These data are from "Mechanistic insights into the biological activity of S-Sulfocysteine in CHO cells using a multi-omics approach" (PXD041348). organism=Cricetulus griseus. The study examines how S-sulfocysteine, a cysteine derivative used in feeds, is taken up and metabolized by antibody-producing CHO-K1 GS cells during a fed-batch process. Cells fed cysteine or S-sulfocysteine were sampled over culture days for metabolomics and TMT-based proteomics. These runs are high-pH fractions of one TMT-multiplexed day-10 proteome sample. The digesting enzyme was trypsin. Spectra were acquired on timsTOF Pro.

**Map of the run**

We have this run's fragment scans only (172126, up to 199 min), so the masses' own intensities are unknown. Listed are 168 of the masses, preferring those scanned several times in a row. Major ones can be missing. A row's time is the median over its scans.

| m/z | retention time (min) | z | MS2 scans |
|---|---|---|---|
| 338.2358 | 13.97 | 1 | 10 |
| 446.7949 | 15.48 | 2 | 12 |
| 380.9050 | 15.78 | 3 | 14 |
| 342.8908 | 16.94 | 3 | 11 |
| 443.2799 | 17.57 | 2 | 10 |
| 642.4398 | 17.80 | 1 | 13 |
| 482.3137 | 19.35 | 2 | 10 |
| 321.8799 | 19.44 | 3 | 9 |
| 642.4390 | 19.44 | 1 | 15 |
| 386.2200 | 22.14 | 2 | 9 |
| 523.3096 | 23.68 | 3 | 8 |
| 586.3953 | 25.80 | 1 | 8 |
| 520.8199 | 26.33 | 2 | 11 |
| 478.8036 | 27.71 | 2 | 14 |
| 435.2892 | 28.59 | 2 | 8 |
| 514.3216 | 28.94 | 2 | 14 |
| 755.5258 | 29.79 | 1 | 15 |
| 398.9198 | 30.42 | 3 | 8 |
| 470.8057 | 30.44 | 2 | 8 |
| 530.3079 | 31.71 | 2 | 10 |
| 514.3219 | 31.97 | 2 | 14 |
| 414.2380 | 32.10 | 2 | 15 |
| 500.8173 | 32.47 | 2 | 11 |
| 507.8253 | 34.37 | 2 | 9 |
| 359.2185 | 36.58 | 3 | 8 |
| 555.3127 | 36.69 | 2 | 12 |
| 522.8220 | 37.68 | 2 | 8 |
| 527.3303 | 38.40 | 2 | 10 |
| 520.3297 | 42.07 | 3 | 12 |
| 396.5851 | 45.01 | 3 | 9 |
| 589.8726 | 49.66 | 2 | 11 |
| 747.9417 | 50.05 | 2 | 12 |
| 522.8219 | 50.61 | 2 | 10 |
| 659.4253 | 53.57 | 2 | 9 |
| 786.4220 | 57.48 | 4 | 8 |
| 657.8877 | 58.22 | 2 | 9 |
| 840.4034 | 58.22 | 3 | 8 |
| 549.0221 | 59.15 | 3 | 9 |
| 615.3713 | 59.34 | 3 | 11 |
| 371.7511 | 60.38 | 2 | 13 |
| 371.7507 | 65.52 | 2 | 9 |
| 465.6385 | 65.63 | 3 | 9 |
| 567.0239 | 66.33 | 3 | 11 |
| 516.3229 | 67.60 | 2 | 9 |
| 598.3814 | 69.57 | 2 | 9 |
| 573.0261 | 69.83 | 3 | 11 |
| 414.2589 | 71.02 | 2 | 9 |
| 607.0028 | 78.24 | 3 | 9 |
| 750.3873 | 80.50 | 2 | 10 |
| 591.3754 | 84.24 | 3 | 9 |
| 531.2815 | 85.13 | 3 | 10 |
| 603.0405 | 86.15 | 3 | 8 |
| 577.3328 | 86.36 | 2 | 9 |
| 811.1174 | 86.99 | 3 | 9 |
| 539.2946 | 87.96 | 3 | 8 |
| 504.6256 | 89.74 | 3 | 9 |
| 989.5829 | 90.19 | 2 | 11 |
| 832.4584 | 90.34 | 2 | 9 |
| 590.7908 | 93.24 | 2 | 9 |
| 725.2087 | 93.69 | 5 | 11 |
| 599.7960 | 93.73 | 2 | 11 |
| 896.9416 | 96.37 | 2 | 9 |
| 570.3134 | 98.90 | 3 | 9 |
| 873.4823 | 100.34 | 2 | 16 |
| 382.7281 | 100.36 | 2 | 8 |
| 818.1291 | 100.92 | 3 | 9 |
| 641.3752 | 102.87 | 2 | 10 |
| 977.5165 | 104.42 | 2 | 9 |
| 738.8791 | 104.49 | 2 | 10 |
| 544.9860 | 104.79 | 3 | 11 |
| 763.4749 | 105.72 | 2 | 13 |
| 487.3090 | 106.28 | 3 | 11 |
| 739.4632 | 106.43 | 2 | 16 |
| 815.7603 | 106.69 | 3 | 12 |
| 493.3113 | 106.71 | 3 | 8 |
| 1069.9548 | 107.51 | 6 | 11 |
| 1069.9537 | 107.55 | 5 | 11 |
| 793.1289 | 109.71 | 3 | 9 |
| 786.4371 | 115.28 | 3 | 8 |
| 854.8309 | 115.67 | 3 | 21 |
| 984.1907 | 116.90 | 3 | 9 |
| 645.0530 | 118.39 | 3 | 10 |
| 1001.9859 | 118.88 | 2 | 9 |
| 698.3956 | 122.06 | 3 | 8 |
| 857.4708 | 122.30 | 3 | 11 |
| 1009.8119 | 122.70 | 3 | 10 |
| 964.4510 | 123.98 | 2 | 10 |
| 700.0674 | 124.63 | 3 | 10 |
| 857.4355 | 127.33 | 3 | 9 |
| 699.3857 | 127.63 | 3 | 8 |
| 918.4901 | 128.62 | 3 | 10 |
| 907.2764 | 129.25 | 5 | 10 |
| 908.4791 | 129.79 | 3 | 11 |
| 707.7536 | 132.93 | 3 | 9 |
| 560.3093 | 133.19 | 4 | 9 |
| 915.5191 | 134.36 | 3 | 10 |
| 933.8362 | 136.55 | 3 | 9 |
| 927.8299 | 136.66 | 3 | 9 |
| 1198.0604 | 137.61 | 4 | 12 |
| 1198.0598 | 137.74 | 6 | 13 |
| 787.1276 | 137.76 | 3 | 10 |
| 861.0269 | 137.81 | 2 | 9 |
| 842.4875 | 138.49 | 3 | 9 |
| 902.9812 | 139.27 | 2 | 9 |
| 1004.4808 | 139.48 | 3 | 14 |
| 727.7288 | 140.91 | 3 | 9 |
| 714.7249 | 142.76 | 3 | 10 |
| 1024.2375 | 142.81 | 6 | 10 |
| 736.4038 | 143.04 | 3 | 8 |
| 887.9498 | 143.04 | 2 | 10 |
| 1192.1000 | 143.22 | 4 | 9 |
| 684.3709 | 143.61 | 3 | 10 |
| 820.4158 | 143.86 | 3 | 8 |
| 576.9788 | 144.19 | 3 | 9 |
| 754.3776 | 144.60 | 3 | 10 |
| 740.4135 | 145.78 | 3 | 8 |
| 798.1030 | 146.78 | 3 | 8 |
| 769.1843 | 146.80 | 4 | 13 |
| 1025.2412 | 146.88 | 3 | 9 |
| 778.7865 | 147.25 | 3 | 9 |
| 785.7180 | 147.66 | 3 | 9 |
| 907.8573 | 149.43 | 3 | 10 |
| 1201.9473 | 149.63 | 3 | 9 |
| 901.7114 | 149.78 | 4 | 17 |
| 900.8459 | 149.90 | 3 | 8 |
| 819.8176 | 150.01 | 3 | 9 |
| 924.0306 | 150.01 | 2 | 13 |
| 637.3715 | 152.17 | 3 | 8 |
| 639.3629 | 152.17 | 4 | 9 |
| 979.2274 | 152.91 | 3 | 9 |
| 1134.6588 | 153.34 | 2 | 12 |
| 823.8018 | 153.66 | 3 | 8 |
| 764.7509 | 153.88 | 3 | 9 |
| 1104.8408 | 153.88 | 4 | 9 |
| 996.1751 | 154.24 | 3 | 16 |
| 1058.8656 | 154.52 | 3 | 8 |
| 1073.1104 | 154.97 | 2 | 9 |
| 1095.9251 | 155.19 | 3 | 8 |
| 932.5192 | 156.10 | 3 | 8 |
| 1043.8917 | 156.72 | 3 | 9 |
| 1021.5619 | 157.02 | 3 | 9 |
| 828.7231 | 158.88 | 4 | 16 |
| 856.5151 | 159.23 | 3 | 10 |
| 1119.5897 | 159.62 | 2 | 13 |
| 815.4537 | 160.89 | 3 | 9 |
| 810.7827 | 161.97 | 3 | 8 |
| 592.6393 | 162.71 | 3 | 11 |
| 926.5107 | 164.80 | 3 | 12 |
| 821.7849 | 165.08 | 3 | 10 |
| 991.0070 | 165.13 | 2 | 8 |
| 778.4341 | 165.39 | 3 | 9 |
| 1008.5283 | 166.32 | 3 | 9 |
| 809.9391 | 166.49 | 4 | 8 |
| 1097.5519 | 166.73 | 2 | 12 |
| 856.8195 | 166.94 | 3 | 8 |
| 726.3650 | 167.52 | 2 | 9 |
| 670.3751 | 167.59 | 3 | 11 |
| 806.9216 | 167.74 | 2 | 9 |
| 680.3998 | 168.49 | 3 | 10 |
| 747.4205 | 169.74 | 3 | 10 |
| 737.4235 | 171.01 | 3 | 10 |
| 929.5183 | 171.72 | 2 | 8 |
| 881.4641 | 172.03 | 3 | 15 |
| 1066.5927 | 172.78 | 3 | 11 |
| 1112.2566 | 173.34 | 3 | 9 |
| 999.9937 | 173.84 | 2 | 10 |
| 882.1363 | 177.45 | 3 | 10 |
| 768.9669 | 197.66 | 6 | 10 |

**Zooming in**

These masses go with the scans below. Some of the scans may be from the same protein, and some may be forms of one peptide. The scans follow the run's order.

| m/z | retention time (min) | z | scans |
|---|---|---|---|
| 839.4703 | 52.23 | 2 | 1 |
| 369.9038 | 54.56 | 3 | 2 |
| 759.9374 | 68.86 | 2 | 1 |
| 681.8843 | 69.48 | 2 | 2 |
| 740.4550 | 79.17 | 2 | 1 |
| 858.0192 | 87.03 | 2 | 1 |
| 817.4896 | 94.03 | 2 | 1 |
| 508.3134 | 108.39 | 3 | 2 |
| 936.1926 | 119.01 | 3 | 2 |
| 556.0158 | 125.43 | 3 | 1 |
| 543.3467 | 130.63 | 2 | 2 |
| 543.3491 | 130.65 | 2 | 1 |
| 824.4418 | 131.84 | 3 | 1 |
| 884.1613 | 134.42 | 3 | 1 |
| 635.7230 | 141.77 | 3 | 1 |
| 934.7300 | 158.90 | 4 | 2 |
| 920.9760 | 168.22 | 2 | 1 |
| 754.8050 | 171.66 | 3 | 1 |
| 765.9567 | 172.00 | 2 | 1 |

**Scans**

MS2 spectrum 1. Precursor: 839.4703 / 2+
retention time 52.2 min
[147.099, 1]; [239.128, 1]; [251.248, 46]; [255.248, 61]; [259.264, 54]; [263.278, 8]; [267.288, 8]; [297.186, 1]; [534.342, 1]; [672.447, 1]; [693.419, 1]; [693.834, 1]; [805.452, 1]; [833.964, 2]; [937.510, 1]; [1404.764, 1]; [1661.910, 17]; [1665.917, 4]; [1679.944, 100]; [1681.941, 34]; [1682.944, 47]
Fragment assignments: none made
Candidate: unknown

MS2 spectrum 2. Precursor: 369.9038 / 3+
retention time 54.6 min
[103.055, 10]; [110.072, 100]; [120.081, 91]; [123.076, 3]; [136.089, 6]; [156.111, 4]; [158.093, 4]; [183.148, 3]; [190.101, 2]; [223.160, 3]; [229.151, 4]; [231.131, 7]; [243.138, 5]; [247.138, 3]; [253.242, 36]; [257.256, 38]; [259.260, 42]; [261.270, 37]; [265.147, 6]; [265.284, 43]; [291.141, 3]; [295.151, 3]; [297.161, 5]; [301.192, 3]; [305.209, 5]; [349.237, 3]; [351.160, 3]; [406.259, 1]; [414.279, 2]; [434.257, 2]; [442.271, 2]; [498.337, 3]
Fragment assignments:
110.07 H immonium
158.09 y1-NH3
414.28 a1
442.27 b1
498.34 y4
Candidate: (+304.21)-HAPPLLR
Estimated probability: 0.85
Next best: something unlisted (0.15)
From: Protein PRRC2A isoform X2 (Prrc2a, A0A9J7F0M1)

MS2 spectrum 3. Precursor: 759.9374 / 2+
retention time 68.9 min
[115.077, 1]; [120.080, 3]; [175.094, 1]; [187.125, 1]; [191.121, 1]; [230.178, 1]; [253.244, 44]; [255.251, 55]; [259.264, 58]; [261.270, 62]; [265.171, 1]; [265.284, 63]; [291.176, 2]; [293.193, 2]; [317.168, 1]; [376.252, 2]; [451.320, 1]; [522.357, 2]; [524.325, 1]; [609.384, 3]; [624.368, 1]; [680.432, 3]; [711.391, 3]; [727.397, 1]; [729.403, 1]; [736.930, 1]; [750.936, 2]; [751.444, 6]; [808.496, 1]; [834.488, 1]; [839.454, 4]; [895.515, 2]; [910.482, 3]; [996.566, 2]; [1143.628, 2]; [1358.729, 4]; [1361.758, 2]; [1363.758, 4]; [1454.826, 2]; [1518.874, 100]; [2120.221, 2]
Fragment assignments:
120.08 F immonium
376.25 b1
451.32 y1
522.36 y2
609.38 y3
624.37 b3
680.43 y4
711.39 b4
750.94 p-H2O(2+)
751.44 p-NH3(2+)
808.50 y5
839.45 b5
895.52 y6
910.48 b6
996.57 y7
1143.63 y8
1518.87 p
Candidate: (+304.21)-AFTSQASAK(+304.21)
Estimated probability: 0.90
Next best: -
From: Fumarylacetoacetase (Fah, A0A3L7HX59)

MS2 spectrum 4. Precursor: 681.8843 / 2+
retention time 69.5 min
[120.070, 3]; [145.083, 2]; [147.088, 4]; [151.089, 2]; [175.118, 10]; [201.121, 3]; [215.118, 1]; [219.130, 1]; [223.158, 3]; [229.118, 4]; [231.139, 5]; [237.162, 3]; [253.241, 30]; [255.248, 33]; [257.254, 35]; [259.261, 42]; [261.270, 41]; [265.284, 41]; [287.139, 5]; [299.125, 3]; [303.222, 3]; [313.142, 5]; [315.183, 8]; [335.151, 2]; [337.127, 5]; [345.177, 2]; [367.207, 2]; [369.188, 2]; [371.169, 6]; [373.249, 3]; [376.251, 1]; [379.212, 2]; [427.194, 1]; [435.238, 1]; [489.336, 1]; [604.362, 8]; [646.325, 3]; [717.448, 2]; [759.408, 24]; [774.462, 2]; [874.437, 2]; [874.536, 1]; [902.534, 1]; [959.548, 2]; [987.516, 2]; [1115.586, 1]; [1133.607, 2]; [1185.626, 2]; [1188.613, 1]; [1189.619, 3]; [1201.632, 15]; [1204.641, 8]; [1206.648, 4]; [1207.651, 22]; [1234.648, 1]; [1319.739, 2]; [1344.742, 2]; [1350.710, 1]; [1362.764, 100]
Fragment assignments:
175.12 y1
376.25 b1
489.34 b2
604.36 b3
646.33 y6
717.45 b4
759.41 y7
774.46 b5
874.44 y8
874.54 a6
902.53 b6
959.55 b7
987.52 y9
1362.76 p
Candidate: (+304.21)-AIDLGQGQTR
Estimated probability: 0.90
Next best: -
From: Fumarylacetoacetase (Fah, A0A3L7HX59)

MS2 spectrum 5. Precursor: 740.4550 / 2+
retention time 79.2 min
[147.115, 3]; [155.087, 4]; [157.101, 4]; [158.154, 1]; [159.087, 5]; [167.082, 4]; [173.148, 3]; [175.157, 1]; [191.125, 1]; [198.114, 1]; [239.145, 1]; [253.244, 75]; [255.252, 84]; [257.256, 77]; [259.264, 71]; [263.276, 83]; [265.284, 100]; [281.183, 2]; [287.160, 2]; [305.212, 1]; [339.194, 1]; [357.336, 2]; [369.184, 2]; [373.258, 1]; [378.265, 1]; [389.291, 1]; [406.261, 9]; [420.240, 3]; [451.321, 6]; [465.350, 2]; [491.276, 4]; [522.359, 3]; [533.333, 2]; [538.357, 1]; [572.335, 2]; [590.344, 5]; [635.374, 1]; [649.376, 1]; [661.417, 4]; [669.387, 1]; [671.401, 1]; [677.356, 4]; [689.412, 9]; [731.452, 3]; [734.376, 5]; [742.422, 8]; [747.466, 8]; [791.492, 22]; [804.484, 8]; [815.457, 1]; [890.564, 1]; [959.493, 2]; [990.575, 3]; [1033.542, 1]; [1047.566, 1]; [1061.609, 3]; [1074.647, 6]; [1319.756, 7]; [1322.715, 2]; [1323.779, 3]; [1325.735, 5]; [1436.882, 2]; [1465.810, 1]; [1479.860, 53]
Fragment assignments:
305.21 intact tag
378.27 a1
406.26 b1
451.32 y1
572.34 b3-H2O
590.34 b3
661.42 a4
671.40 b4-H2O
689.41 b4
731.45 p-H2O(2+)
791.49 y5
890.56 y6
1074.65 y8
Candidate: (+304.21)-TPSVPSGVK(+304.21)
Estimated probability: 0.55
Next best: something unlisted (0.45)
From: Protein PRRC2A isoform X2 (Prrc2a, A0A9J7F0M1), if the peptide is right

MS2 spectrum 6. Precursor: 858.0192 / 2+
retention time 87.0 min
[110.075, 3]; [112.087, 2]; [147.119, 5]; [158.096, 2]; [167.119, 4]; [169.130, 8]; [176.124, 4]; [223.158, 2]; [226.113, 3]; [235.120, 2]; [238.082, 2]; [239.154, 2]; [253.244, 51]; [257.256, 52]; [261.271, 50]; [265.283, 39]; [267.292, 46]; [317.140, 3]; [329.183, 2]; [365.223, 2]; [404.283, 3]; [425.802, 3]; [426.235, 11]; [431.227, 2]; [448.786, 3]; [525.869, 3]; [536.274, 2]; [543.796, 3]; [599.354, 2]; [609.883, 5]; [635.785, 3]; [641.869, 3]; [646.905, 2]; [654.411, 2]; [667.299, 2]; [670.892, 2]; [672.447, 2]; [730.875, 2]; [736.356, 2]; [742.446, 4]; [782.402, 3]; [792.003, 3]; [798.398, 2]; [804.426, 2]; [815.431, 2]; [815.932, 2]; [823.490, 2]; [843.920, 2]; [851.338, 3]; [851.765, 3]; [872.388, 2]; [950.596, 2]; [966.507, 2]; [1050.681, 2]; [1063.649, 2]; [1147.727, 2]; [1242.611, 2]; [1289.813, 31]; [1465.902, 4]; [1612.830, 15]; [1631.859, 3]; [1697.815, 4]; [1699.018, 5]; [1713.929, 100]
Fragment assignments:
329.18 y3
426.24 y4
609.88 b6(2+)
742.45 b9(2+)
792.00 b10(2+)
1050.68 b4
1147.73 b5
1289.81 b7
1465.90 b9-H2O
Candidate: (+304.21)-LK(+304.21)AEPAAPPVN
Estimated probability: 0.75
Next best: something unlisted (0.25)
From: Protein PRRC2A isoform X2 (Prrc2a, A0A9J7F0M1), if the peptide is right

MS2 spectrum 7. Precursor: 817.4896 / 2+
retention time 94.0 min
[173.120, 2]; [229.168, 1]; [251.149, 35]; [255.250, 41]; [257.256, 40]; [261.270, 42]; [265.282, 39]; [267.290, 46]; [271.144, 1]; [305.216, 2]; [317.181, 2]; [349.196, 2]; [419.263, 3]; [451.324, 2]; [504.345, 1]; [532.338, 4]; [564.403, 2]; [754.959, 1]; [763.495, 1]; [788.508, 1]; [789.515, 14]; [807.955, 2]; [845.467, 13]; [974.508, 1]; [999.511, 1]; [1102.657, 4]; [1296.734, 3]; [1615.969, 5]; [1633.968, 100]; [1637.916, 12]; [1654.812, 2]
Fragment assignments:
305.22 intact tag
419.26 b1
451.32 y1
504.35 a2
532.34 b2
564.40 y2
789.52 y4
845.47 b5
1102.66 y7
1633.97 p
Candidate: (+304.21)-NLPTDPQLK(+304.21)
Estimated probability: 0.90
Next best: -
From: GRAM domain containing 4 (Gramd4, A0A8C2LCB4)

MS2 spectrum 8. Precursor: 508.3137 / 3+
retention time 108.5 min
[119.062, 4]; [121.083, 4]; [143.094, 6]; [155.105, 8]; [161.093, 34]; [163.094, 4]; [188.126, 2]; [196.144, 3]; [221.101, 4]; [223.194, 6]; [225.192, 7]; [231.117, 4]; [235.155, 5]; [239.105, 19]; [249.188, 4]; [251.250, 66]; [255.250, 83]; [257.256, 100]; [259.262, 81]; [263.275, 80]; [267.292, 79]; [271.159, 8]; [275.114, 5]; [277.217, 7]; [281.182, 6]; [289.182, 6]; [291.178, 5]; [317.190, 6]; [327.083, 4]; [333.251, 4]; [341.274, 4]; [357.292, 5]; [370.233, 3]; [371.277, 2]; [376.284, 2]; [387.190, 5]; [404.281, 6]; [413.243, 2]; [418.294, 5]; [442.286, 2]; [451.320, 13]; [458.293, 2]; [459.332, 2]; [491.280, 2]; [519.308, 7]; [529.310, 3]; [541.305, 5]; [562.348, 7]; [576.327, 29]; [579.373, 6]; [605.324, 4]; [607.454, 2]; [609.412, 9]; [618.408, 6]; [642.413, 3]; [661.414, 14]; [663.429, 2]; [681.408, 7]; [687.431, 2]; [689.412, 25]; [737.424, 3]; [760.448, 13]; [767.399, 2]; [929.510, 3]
Fragment assignments:
376.28 a1
404.28 b1
451.32 y1
519.31 b2
562.35 y2-NH3
576.33 b3
579.37 y2
661.41 a4
689.41 b4
760.45 b5
Candidate: (+304.21)-VDGLAALQK(+304.21)
Estimated probability: 0.90
Next best: -
From: Solute carrier family 25 member 35 (Slc25a35, G3GY50)

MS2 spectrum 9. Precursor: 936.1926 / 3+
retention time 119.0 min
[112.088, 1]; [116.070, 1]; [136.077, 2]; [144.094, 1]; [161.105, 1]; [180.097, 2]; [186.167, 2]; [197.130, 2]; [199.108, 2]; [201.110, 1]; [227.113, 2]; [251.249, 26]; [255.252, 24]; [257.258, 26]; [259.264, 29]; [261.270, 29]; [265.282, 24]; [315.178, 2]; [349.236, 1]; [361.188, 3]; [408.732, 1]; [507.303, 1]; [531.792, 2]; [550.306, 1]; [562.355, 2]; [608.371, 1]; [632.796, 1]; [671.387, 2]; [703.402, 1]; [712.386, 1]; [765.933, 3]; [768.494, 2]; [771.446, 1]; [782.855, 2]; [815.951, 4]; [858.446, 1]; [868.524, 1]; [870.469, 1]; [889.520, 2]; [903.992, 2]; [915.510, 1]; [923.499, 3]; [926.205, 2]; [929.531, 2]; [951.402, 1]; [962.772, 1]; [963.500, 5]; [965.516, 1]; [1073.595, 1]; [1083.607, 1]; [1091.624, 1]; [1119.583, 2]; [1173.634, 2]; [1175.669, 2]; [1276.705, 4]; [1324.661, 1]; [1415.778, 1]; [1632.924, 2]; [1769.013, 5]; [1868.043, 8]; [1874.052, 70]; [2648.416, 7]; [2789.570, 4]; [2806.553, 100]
Fragment assignments:
112.09 R-NH3 immonium
562.36 b3
765.93 y10(2+)
963.50 b7
1173.63 y18(2+)
1175.67 b9
1276.71 b10
1415.78 y9-H2O
2806.55 p
Candidate: (+304.21)-GVTGSQEVITPEIVPLDC(+57.02)K(+304.21)R
Estimated probability: 0.90
Next best: -
From: A-kinase anchor protein 13 (H671_3g9317, A0A061I9C6)

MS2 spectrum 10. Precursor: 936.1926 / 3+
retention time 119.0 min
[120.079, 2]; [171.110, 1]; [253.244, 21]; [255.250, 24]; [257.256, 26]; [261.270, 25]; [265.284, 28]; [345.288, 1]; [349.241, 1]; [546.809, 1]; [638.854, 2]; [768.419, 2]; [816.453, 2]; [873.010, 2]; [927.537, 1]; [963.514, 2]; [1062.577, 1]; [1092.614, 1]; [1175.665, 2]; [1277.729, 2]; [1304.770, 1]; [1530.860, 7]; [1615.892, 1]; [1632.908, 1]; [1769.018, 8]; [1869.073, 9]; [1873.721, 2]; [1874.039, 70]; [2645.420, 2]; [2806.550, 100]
Fragment assignments:
546.81 y6(2+)
816.45 y11(2+)
873.01 y12(2+)
963.51 b7
1062.58 b8
1092.61 y6
1175.67 b9
1304.77 y8
1530.86 y10
1615.89 b13
2806.55 p
Candidate: (+304.21)-GVTGSQEVITPEIVPLDC(+57.02)K(+304.21)R
Estimated probability: 0.90
Next best: -
From: A-kinase anchor protein 13 (H671_3g9317, A0A061I9C6)

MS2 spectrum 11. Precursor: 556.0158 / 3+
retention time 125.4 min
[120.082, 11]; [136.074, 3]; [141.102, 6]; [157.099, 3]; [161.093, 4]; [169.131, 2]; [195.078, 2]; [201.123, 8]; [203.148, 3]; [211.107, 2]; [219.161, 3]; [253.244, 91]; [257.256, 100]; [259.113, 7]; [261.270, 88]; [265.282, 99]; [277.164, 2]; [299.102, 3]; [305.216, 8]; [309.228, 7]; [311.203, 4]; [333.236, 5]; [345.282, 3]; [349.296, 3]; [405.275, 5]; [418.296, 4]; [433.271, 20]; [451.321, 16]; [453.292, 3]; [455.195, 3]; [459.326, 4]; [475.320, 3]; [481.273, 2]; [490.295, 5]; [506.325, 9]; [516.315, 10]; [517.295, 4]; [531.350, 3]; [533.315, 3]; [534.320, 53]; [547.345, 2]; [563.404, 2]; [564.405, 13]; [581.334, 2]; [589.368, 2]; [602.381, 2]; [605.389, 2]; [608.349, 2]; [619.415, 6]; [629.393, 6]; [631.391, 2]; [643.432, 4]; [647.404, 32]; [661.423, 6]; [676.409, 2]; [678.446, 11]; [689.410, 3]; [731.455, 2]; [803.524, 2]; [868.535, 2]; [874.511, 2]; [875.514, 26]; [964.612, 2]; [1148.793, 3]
Fragment assignments:
305.22 intact tag
405.28 a1
433.27 b1
451.32 y1
506.33 a2
516.32 b2-H2O
517.30 b2-NH3
534.32 b2
564.41 y2
619.42 a3
629.39 b3-H2O
647.40 b3
661.42 y3-NH3
678.45 y3
875.51 b5
Candidate: (+304.21)-QTIIDINLK(+304.21)
Estimated probability: 0.98
Next best: -
From: 3 beta-hydroxysteroid dehydrogenase/Delta 5-->4-isomerase type 1-like (LOC113833198, A0A9J7F522)

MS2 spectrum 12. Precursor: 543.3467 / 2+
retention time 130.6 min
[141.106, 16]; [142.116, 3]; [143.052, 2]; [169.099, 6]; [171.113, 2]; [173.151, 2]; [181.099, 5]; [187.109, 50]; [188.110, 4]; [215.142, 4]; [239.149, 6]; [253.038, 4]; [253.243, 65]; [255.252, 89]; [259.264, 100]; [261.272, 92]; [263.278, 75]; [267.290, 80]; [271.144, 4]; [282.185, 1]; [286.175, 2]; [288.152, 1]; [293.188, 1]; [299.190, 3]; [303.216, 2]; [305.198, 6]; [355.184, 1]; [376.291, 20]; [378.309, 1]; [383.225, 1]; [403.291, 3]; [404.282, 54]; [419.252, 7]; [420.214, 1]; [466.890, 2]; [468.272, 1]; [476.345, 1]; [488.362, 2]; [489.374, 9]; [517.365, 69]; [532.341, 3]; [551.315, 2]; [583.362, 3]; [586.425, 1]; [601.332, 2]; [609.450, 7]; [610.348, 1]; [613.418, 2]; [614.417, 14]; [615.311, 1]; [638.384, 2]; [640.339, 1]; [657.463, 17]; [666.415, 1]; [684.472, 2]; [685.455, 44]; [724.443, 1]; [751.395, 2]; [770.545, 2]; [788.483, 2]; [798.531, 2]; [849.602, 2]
Fragment assignments:
187.11 y2
188.11 y2 M+1
286.18 internal-ALT
288.15 y3
376.29 a1
383.23 y4-H2O
404.28 b1
489.37 a2
517.37 b2
551.32 y6-H2O
586.43 a3
614.42 b3
657.46 a4
685.46 b4
770.55 a5
798.53 b5
Candidate: (+304.21)-VLPALTPA
Estimated probability: 0.98
Next best: -
From: Fumarylacetoacetase (Fah, A0A3L7HX59)

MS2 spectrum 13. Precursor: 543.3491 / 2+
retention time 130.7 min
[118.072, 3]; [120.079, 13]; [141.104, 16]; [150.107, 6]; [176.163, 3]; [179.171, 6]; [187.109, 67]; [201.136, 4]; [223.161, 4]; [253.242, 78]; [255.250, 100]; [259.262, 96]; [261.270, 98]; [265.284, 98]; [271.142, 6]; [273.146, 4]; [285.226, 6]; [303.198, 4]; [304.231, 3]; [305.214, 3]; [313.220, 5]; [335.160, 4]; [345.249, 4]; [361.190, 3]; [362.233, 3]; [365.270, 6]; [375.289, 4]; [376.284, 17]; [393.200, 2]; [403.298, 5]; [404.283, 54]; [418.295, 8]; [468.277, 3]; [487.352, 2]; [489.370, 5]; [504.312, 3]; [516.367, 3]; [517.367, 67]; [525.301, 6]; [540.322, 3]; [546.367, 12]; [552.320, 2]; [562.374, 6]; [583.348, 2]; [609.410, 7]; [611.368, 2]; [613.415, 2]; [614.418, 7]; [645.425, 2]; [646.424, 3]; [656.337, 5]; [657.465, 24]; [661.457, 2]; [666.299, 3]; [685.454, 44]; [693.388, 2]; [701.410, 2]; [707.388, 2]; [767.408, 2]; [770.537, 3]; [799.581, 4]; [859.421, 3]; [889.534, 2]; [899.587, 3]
Same precursor as scan 12 and at about the same time. Recurring here: that scan's b1, b2, b3, b4 and y2.
Fragment assignments:
187.11 y2
305.21 intact tag
376.28 a1
404.28 b1
489.37 a2
517.37 b2
614.42 b3
657.47 a4
685.45 b4
899.59 b6
Candidate: (+304.21)-VLPALTPA
Estimated probability: 0.95
Next best: -
From: Fumarylacetoacetase (Fah, A0A3L7HX59)

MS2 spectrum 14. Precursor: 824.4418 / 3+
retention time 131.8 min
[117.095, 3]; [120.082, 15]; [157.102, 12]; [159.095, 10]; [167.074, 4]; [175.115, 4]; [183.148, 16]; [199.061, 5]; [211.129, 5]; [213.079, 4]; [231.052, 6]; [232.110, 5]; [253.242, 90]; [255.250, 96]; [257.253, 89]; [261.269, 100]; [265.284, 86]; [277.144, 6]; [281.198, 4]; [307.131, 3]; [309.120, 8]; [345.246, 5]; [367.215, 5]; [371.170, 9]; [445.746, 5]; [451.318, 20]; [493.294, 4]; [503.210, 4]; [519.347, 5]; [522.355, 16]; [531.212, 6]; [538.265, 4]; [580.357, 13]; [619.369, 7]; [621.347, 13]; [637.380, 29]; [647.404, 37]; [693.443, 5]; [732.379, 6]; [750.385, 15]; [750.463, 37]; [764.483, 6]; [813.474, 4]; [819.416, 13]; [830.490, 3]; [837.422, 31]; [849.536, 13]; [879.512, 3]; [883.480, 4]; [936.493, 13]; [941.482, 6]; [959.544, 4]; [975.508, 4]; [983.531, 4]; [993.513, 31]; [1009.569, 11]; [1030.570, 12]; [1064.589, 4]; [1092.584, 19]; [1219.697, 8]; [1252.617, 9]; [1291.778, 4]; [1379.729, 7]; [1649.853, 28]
Fragment assignments:
371.17 internal-C(+57.02)PL
451.32 y1
493.29 b2
522.36 y2
619.37 y3-H2O
621.35 b3
637.38 y3
732.38 b4-H2O
750.39 b4
750.46 y4
819.42 b5-H2O
837.42 b5
849.54 y5
936.49 b6
975.51 b7-H2O
993.51 b7
1009.57 y6
1064.59 a8
1092.58 b8
1219.70 y8
1252.62 b9
1379.73 y9
Candidate: (+304.21)-STQESVGVC(+57.02)PLC(+57.02)VLDAK(+304.21)
Estimated probability: 0.99
Next best: -
From: A-kinase anchor protein 13 (H671_3g9317, A0A061I9C6)

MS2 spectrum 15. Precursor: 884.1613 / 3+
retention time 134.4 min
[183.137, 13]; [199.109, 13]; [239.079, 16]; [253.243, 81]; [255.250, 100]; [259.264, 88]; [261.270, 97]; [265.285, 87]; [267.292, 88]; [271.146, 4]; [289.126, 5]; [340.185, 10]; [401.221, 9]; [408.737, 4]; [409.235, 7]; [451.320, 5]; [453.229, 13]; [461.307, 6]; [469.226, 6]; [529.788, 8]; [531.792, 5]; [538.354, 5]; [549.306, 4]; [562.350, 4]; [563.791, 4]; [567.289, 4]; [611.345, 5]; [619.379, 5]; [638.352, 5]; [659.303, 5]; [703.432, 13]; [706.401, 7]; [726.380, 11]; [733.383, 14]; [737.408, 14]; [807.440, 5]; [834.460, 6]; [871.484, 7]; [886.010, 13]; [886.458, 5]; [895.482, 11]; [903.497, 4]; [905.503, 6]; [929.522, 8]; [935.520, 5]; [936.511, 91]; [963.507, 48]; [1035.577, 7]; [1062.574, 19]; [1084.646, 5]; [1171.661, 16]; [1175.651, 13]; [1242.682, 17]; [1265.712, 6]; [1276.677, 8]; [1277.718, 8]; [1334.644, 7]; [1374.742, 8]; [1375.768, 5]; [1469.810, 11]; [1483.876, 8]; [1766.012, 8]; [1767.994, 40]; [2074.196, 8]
Relative to scan 9, this peptide measures about 156.09 Da lighter. The peaks in common include that scan's b3, b7 and b9.
Fragment assignments:
340.19 internal-PEI
451.32 y1
461.31 b2
562.35 b3
611.35 y2
619.38 b4
706.40 b5
726.38 y3
834.46 b6
936.51 y5
963.51 b7
1035.58 y6
1062.57 b8
1175.65 b9
1277.72 y8
1374.74 y9
Candidate: (+304.21)-GVTGSQEVITPEIVPLDC(+57.02)K(+304.21)
Estimated probability: 0.99
Next best: -
From: A-kinase anchor protein 13 (H671_3g9317, A0A061I9C6)

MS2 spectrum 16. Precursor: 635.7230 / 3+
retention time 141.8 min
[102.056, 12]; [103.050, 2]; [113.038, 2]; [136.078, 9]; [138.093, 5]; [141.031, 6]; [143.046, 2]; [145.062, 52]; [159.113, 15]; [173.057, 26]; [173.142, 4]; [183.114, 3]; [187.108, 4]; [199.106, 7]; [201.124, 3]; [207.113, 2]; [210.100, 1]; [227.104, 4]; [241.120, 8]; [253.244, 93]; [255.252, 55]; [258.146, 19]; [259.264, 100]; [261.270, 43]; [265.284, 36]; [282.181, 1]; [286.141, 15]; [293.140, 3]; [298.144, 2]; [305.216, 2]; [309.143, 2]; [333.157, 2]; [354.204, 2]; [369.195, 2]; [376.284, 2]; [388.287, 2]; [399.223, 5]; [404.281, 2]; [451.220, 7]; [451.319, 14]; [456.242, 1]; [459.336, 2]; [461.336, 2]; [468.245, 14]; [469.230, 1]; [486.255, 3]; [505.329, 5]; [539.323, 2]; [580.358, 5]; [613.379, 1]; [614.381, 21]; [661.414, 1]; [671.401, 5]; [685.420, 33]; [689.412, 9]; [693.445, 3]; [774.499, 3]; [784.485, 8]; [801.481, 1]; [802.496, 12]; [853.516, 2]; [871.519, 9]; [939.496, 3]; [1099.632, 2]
Fragment assignments:
102.06 E immonium
305.22 intact tag
376.28 a1
404.28 b1
451.32 y1
505.33 b2
580.36 y2
661.41 a4
671.40 b4-H2O
689.41 b4
693.45 y3
774.50 a5
784.49 b5-H2O
802.50 b5
1099.63 b8
Candidate: (+304.21)-VTPSLPEALLEK(+304.21)
Estimated probability: 0.90
Next best: -
From: A-kinase anchor protein 13 (H671_3g9317, A0A061I9C6)

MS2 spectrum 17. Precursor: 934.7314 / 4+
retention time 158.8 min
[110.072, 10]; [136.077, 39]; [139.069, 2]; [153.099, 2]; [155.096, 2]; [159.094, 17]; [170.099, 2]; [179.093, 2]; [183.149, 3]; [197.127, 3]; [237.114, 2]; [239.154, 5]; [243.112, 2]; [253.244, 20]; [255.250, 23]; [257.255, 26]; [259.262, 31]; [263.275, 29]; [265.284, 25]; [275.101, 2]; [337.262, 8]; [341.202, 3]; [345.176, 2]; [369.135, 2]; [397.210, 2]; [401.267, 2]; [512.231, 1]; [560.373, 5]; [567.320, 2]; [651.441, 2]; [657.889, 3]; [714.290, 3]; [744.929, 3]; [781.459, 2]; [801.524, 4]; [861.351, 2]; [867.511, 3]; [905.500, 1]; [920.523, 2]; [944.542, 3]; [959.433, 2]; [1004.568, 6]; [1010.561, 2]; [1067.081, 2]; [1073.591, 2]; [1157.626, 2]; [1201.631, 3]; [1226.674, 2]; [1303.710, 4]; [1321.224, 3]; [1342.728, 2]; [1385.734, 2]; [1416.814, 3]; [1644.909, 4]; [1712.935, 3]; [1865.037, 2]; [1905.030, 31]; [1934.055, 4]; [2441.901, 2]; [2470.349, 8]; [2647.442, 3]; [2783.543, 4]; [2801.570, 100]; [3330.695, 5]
Fragment assignments:
110.07 H immonium
136.08 Y immonium
275.10 b2-H2O
397.21 internal-PVAE
401.27 y4(2+)
512.23 internal-PVAED
801.52 y4
1226.67 y19-H2O(2+)
1644.91 y12
1905.03 y14
2470.35 y19
3330.70 y27
Candidate: (+42.01)-SYIPVAEDSDFPIQNLPYGVFSTQSHPK(+304.21)PR
Estimated probability: 0.60
Next best: something unlisted (0.40)
From: Fumarylacetoacetase (Fah, A0A3L7HX59), if the peptide is right
Probably co-isolated: (+304.21)-ALAPTWEQLALGLEHSETVK(+304.21), charge 3, m/z 934.52; its peaks: b3 560.37, y5 867.51, y6 1004.57, b7 1073.59, y9 1303.71

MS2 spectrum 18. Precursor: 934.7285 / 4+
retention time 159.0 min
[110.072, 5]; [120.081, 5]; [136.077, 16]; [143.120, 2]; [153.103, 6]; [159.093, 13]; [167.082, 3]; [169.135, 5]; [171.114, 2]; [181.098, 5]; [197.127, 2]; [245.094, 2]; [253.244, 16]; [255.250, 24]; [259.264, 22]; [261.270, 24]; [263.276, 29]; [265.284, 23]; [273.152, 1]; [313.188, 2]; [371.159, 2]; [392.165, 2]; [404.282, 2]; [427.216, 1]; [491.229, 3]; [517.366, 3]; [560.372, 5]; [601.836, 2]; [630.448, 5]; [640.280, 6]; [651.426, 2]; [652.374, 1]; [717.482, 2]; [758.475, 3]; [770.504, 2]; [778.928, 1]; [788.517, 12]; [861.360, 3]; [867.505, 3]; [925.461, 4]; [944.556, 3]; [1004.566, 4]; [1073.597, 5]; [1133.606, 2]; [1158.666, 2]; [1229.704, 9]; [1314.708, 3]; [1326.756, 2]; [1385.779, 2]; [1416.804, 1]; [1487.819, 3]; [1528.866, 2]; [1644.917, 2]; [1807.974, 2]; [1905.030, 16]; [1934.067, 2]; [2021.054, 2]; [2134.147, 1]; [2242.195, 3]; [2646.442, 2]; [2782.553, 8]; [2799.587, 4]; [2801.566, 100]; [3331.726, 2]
Fragment assignments:
110.07 H immonium
120.08 F immonium
136.08 Y immonium
1644.92 y12
1807.97 y13
1905.03 y14
2242.20 y17-H2O
Candidate: (+42.01)-SYIPVAEDSDFPIQNLPYGVFSTQSHPK(+304.21)PR
Estimated probability: 0.60
Next best: something unlisted (0.40)
From: Fumarylacetoacetase (Fah, A0A3L7HX59), if the peptide is right
Probably co-isolated: (+304.21)-ALAPTWEQLALGLEHSETVK(+304.21), charge 3, m/z 934.52; its peaks: b3 560.37, b5 758.48, y5 867.51, b6 944.56, y6 1004.57, b7 1073.60, y7 1133.61, b10 1385.78, y10 1416.80

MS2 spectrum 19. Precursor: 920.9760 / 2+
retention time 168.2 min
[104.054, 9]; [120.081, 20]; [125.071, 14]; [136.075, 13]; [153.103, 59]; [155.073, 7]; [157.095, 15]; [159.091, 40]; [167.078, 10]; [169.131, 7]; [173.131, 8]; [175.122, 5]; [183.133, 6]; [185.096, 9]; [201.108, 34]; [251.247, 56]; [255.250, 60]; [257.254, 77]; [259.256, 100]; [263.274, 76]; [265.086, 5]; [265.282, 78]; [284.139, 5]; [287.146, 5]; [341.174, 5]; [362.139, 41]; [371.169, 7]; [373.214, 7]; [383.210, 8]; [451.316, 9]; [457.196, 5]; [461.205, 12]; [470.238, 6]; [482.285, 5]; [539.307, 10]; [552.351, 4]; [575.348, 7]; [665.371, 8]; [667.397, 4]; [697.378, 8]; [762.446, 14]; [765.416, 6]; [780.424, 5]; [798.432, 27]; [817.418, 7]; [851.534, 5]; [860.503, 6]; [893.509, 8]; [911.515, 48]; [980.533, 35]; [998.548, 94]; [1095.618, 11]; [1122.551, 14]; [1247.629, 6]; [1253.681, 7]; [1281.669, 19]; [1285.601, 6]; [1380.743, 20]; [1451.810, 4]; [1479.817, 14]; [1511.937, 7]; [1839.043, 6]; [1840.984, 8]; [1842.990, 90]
Fragment assignments:
104.05 M immonium
120.08 F immonium
159.09 W immonium
265.09 y2
362.14 y3
371.17 internal-SPW
383.21 internal-PWV
461.21 y4
470.24 internal-SPWV
539.31 b2
697.38 b4
780.42 b5-H2O
798.43 b5
893.51 b6-H2O
911.52 b6
980.53 b7-H2O
998.55 b7
1095.62 b8
1253.68 a9
1281.67 b9
1380.74 b10
1479.82 b11
Candidate: (+304.21)-SFGTTISPWVVPMD
Estimated probability: 0.99
Next best: -
From: Fumarylacetoacetase (Fah, A0A3L7HX59)

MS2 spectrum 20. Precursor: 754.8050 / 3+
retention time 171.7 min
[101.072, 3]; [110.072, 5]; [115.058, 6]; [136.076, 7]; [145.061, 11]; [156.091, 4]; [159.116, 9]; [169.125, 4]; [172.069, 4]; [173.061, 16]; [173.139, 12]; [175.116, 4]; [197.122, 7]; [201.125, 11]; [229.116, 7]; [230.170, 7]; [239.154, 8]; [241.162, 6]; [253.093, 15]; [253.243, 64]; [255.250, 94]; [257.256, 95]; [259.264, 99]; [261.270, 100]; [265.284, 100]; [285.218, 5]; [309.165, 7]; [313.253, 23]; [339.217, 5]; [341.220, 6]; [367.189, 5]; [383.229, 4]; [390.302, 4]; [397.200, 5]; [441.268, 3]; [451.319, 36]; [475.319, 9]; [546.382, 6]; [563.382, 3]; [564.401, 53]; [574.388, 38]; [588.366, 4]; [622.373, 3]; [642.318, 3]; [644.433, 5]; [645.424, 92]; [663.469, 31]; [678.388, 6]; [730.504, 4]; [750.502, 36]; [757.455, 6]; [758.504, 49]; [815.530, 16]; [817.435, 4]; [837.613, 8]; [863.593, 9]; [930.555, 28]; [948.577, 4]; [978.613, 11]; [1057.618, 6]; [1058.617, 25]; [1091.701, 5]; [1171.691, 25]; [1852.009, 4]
Fragment assignments:
101.07 Q immonium
341.22 internal-GVAI
390.30 a1
451.32 y1
475.32 b2
564.40 y2
574.39 b3
645.42 b4
663.47 y3
750.50 y4
758.50 b5
815.53 b6
863.59 y5
930.56 b7
978.61 y6
1058.62 b8
1091.70 y7
1171.69 b9
Candidate: (+304.21)-IGVAIGDQILDLSVIK(+304.21)
Estimated probability: 0.99
Next best: -
From: Fumarylacetoacetase (Fah, A0A3L7HX59)

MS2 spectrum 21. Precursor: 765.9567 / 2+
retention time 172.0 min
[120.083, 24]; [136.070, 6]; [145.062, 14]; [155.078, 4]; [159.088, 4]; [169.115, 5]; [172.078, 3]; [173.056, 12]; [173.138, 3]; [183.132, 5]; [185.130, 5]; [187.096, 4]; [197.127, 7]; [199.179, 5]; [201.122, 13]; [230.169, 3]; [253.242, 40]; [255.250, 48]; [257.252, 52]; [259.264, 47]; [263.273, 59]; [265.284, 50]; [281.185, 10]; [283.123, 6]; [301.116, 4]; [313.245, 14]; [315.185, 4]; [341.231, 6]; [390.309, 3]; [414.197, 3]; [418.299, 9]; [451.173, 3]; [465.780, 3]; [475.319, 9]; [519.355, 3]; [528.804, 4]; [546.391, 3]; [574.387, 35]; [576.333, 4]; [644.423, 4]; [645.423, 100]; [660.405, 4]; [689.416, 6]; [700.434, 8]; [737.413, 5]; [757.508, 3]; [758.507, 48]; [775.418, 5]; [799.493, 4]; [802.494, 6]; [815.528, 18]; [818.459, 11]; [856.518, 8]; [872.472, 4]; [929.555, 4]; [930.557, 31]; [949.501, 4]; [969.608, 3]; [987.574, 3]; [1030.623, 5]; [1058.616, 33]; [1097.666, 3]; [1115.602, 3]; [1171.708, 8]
Against scan 20, this peptide measures about 731.49 Da lighter. The peaks in common include scan 20's b2, b3, b4, b5, b6, b7, b8 and b9.
Fragment assignments:
301.12 internal-GDQ
414.20 internal-IGDQ
418.30 b1
475.32 b2
546.39 a3
574.39 b3
645.42 b4
758.51 b5
815.53 b6
930.56 b7
1030.62 a8
1058.62 b8
1171.71 b9
Candidate: (+304.21)-IGVAIGDQILDL
Estimated probability: 0.99
Next best: -
From: Fumarylacetoacetase (Fah, A0A3L7HX59)

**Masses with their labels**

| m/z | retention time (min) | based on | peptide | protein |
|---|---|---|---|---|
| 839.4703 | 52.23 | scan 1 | unlabelled | - |
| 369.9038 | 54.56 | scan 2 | (+304.21)-HAPPLLR | Prrc2a |
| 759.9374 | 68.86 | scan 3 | (+304.21)-AFTSQASAK(+304.21) | Fah |
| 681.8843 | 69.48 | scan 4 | (+304.21)-AIDLGQGQTR | Fah |
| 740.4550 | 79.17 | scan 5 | (+304.21)-TPSVPSGVK(+304.21) (uncertain) | Prrc2a, if the peptide is right |
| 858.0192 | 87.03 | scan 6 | (+304.21)-LK(+304.21)AEPAAPPVN (uncertain) | Prrc2a, if the peptide is right |
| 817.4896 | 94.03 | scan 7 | (+304.21)-NLPTDPQLK(+304.21) | Gramd4 |
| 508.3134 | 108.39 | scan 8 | (+304.21)-VDGLAALQK(+304.21) | Slc25a35 |
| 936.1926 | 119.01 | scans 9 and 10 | (+304.21)-GVTGSQEVITPEIVPLDC(+57.02)K(+304.21)R | A-kinase anchor protein 13 (A0A061I9C6) |
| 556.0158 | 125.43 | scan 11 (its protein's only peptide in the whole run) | (+304.21)-QTIIDINLK(+304.21) | 3 beta-hydroxysteroid dehydrogenase/Delta 5-->4-isomerase type 1-like (A0A9J7F522) (rests on one peptide) |
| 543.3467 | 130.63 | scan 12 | (+304.21)-VLPALTPA | Fah |
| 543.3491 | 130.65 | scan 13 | (+304.21)-VLPALTPA | Fah |
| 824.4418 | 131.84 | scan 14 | (+304.21)-STQESVGVC(+57.02)PLC(+57.02)VLDAK(+304.21) | A-kinase anchor protein 13 (A0A061I9C6) |
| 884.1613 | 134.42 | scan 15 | (+304.21)-GVTGSQEVITPEIVPLDC(+57.02)K(+304.21) | A-kinase anchor protein 13 (A0A061I9C6) |
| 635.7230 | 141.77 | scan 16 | (+304.21)-VTPSLPEALLEK(+304.21) | A-kinase anchor protein 13 (A0A061I9C6) |
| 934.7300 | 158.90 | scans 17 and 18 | (+42.01)-SYIPVAEDSDFPIQNLPYGVFSTQSHPK(+304.21)PR (uncertain) | Fah, if the peptide is right |
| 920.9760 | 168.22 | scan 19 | (+304.21)-SFGTTISPWVVPMD | Fah |
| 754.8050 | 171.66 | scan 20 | (+304.21)-IGVAIGDQILDLSVIK(+304.21) | Fah |
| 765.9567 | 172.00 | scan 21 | (+304.21)-IGVAIGDQILDL | Fah |

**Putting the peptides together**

- Scans 3, 4, 12, 13, 19, 20 and 21: 6 peptides of Fumarylacetoacetase (Fah, A0A3L7HX59). These scans cover residues 32-47, 106-114, 254-267, 372-381 and 412-419 of its 419 residues. Scans 17 and 18 may belong here too.
- Scans 9, 10, 14, 15 and 16: 4 peptides of A-kinase anchor protein 13 (H671_3g9317, A0A061I9C6). These scans cover residues 741-757 and 1130-1161 of its 2821 residues.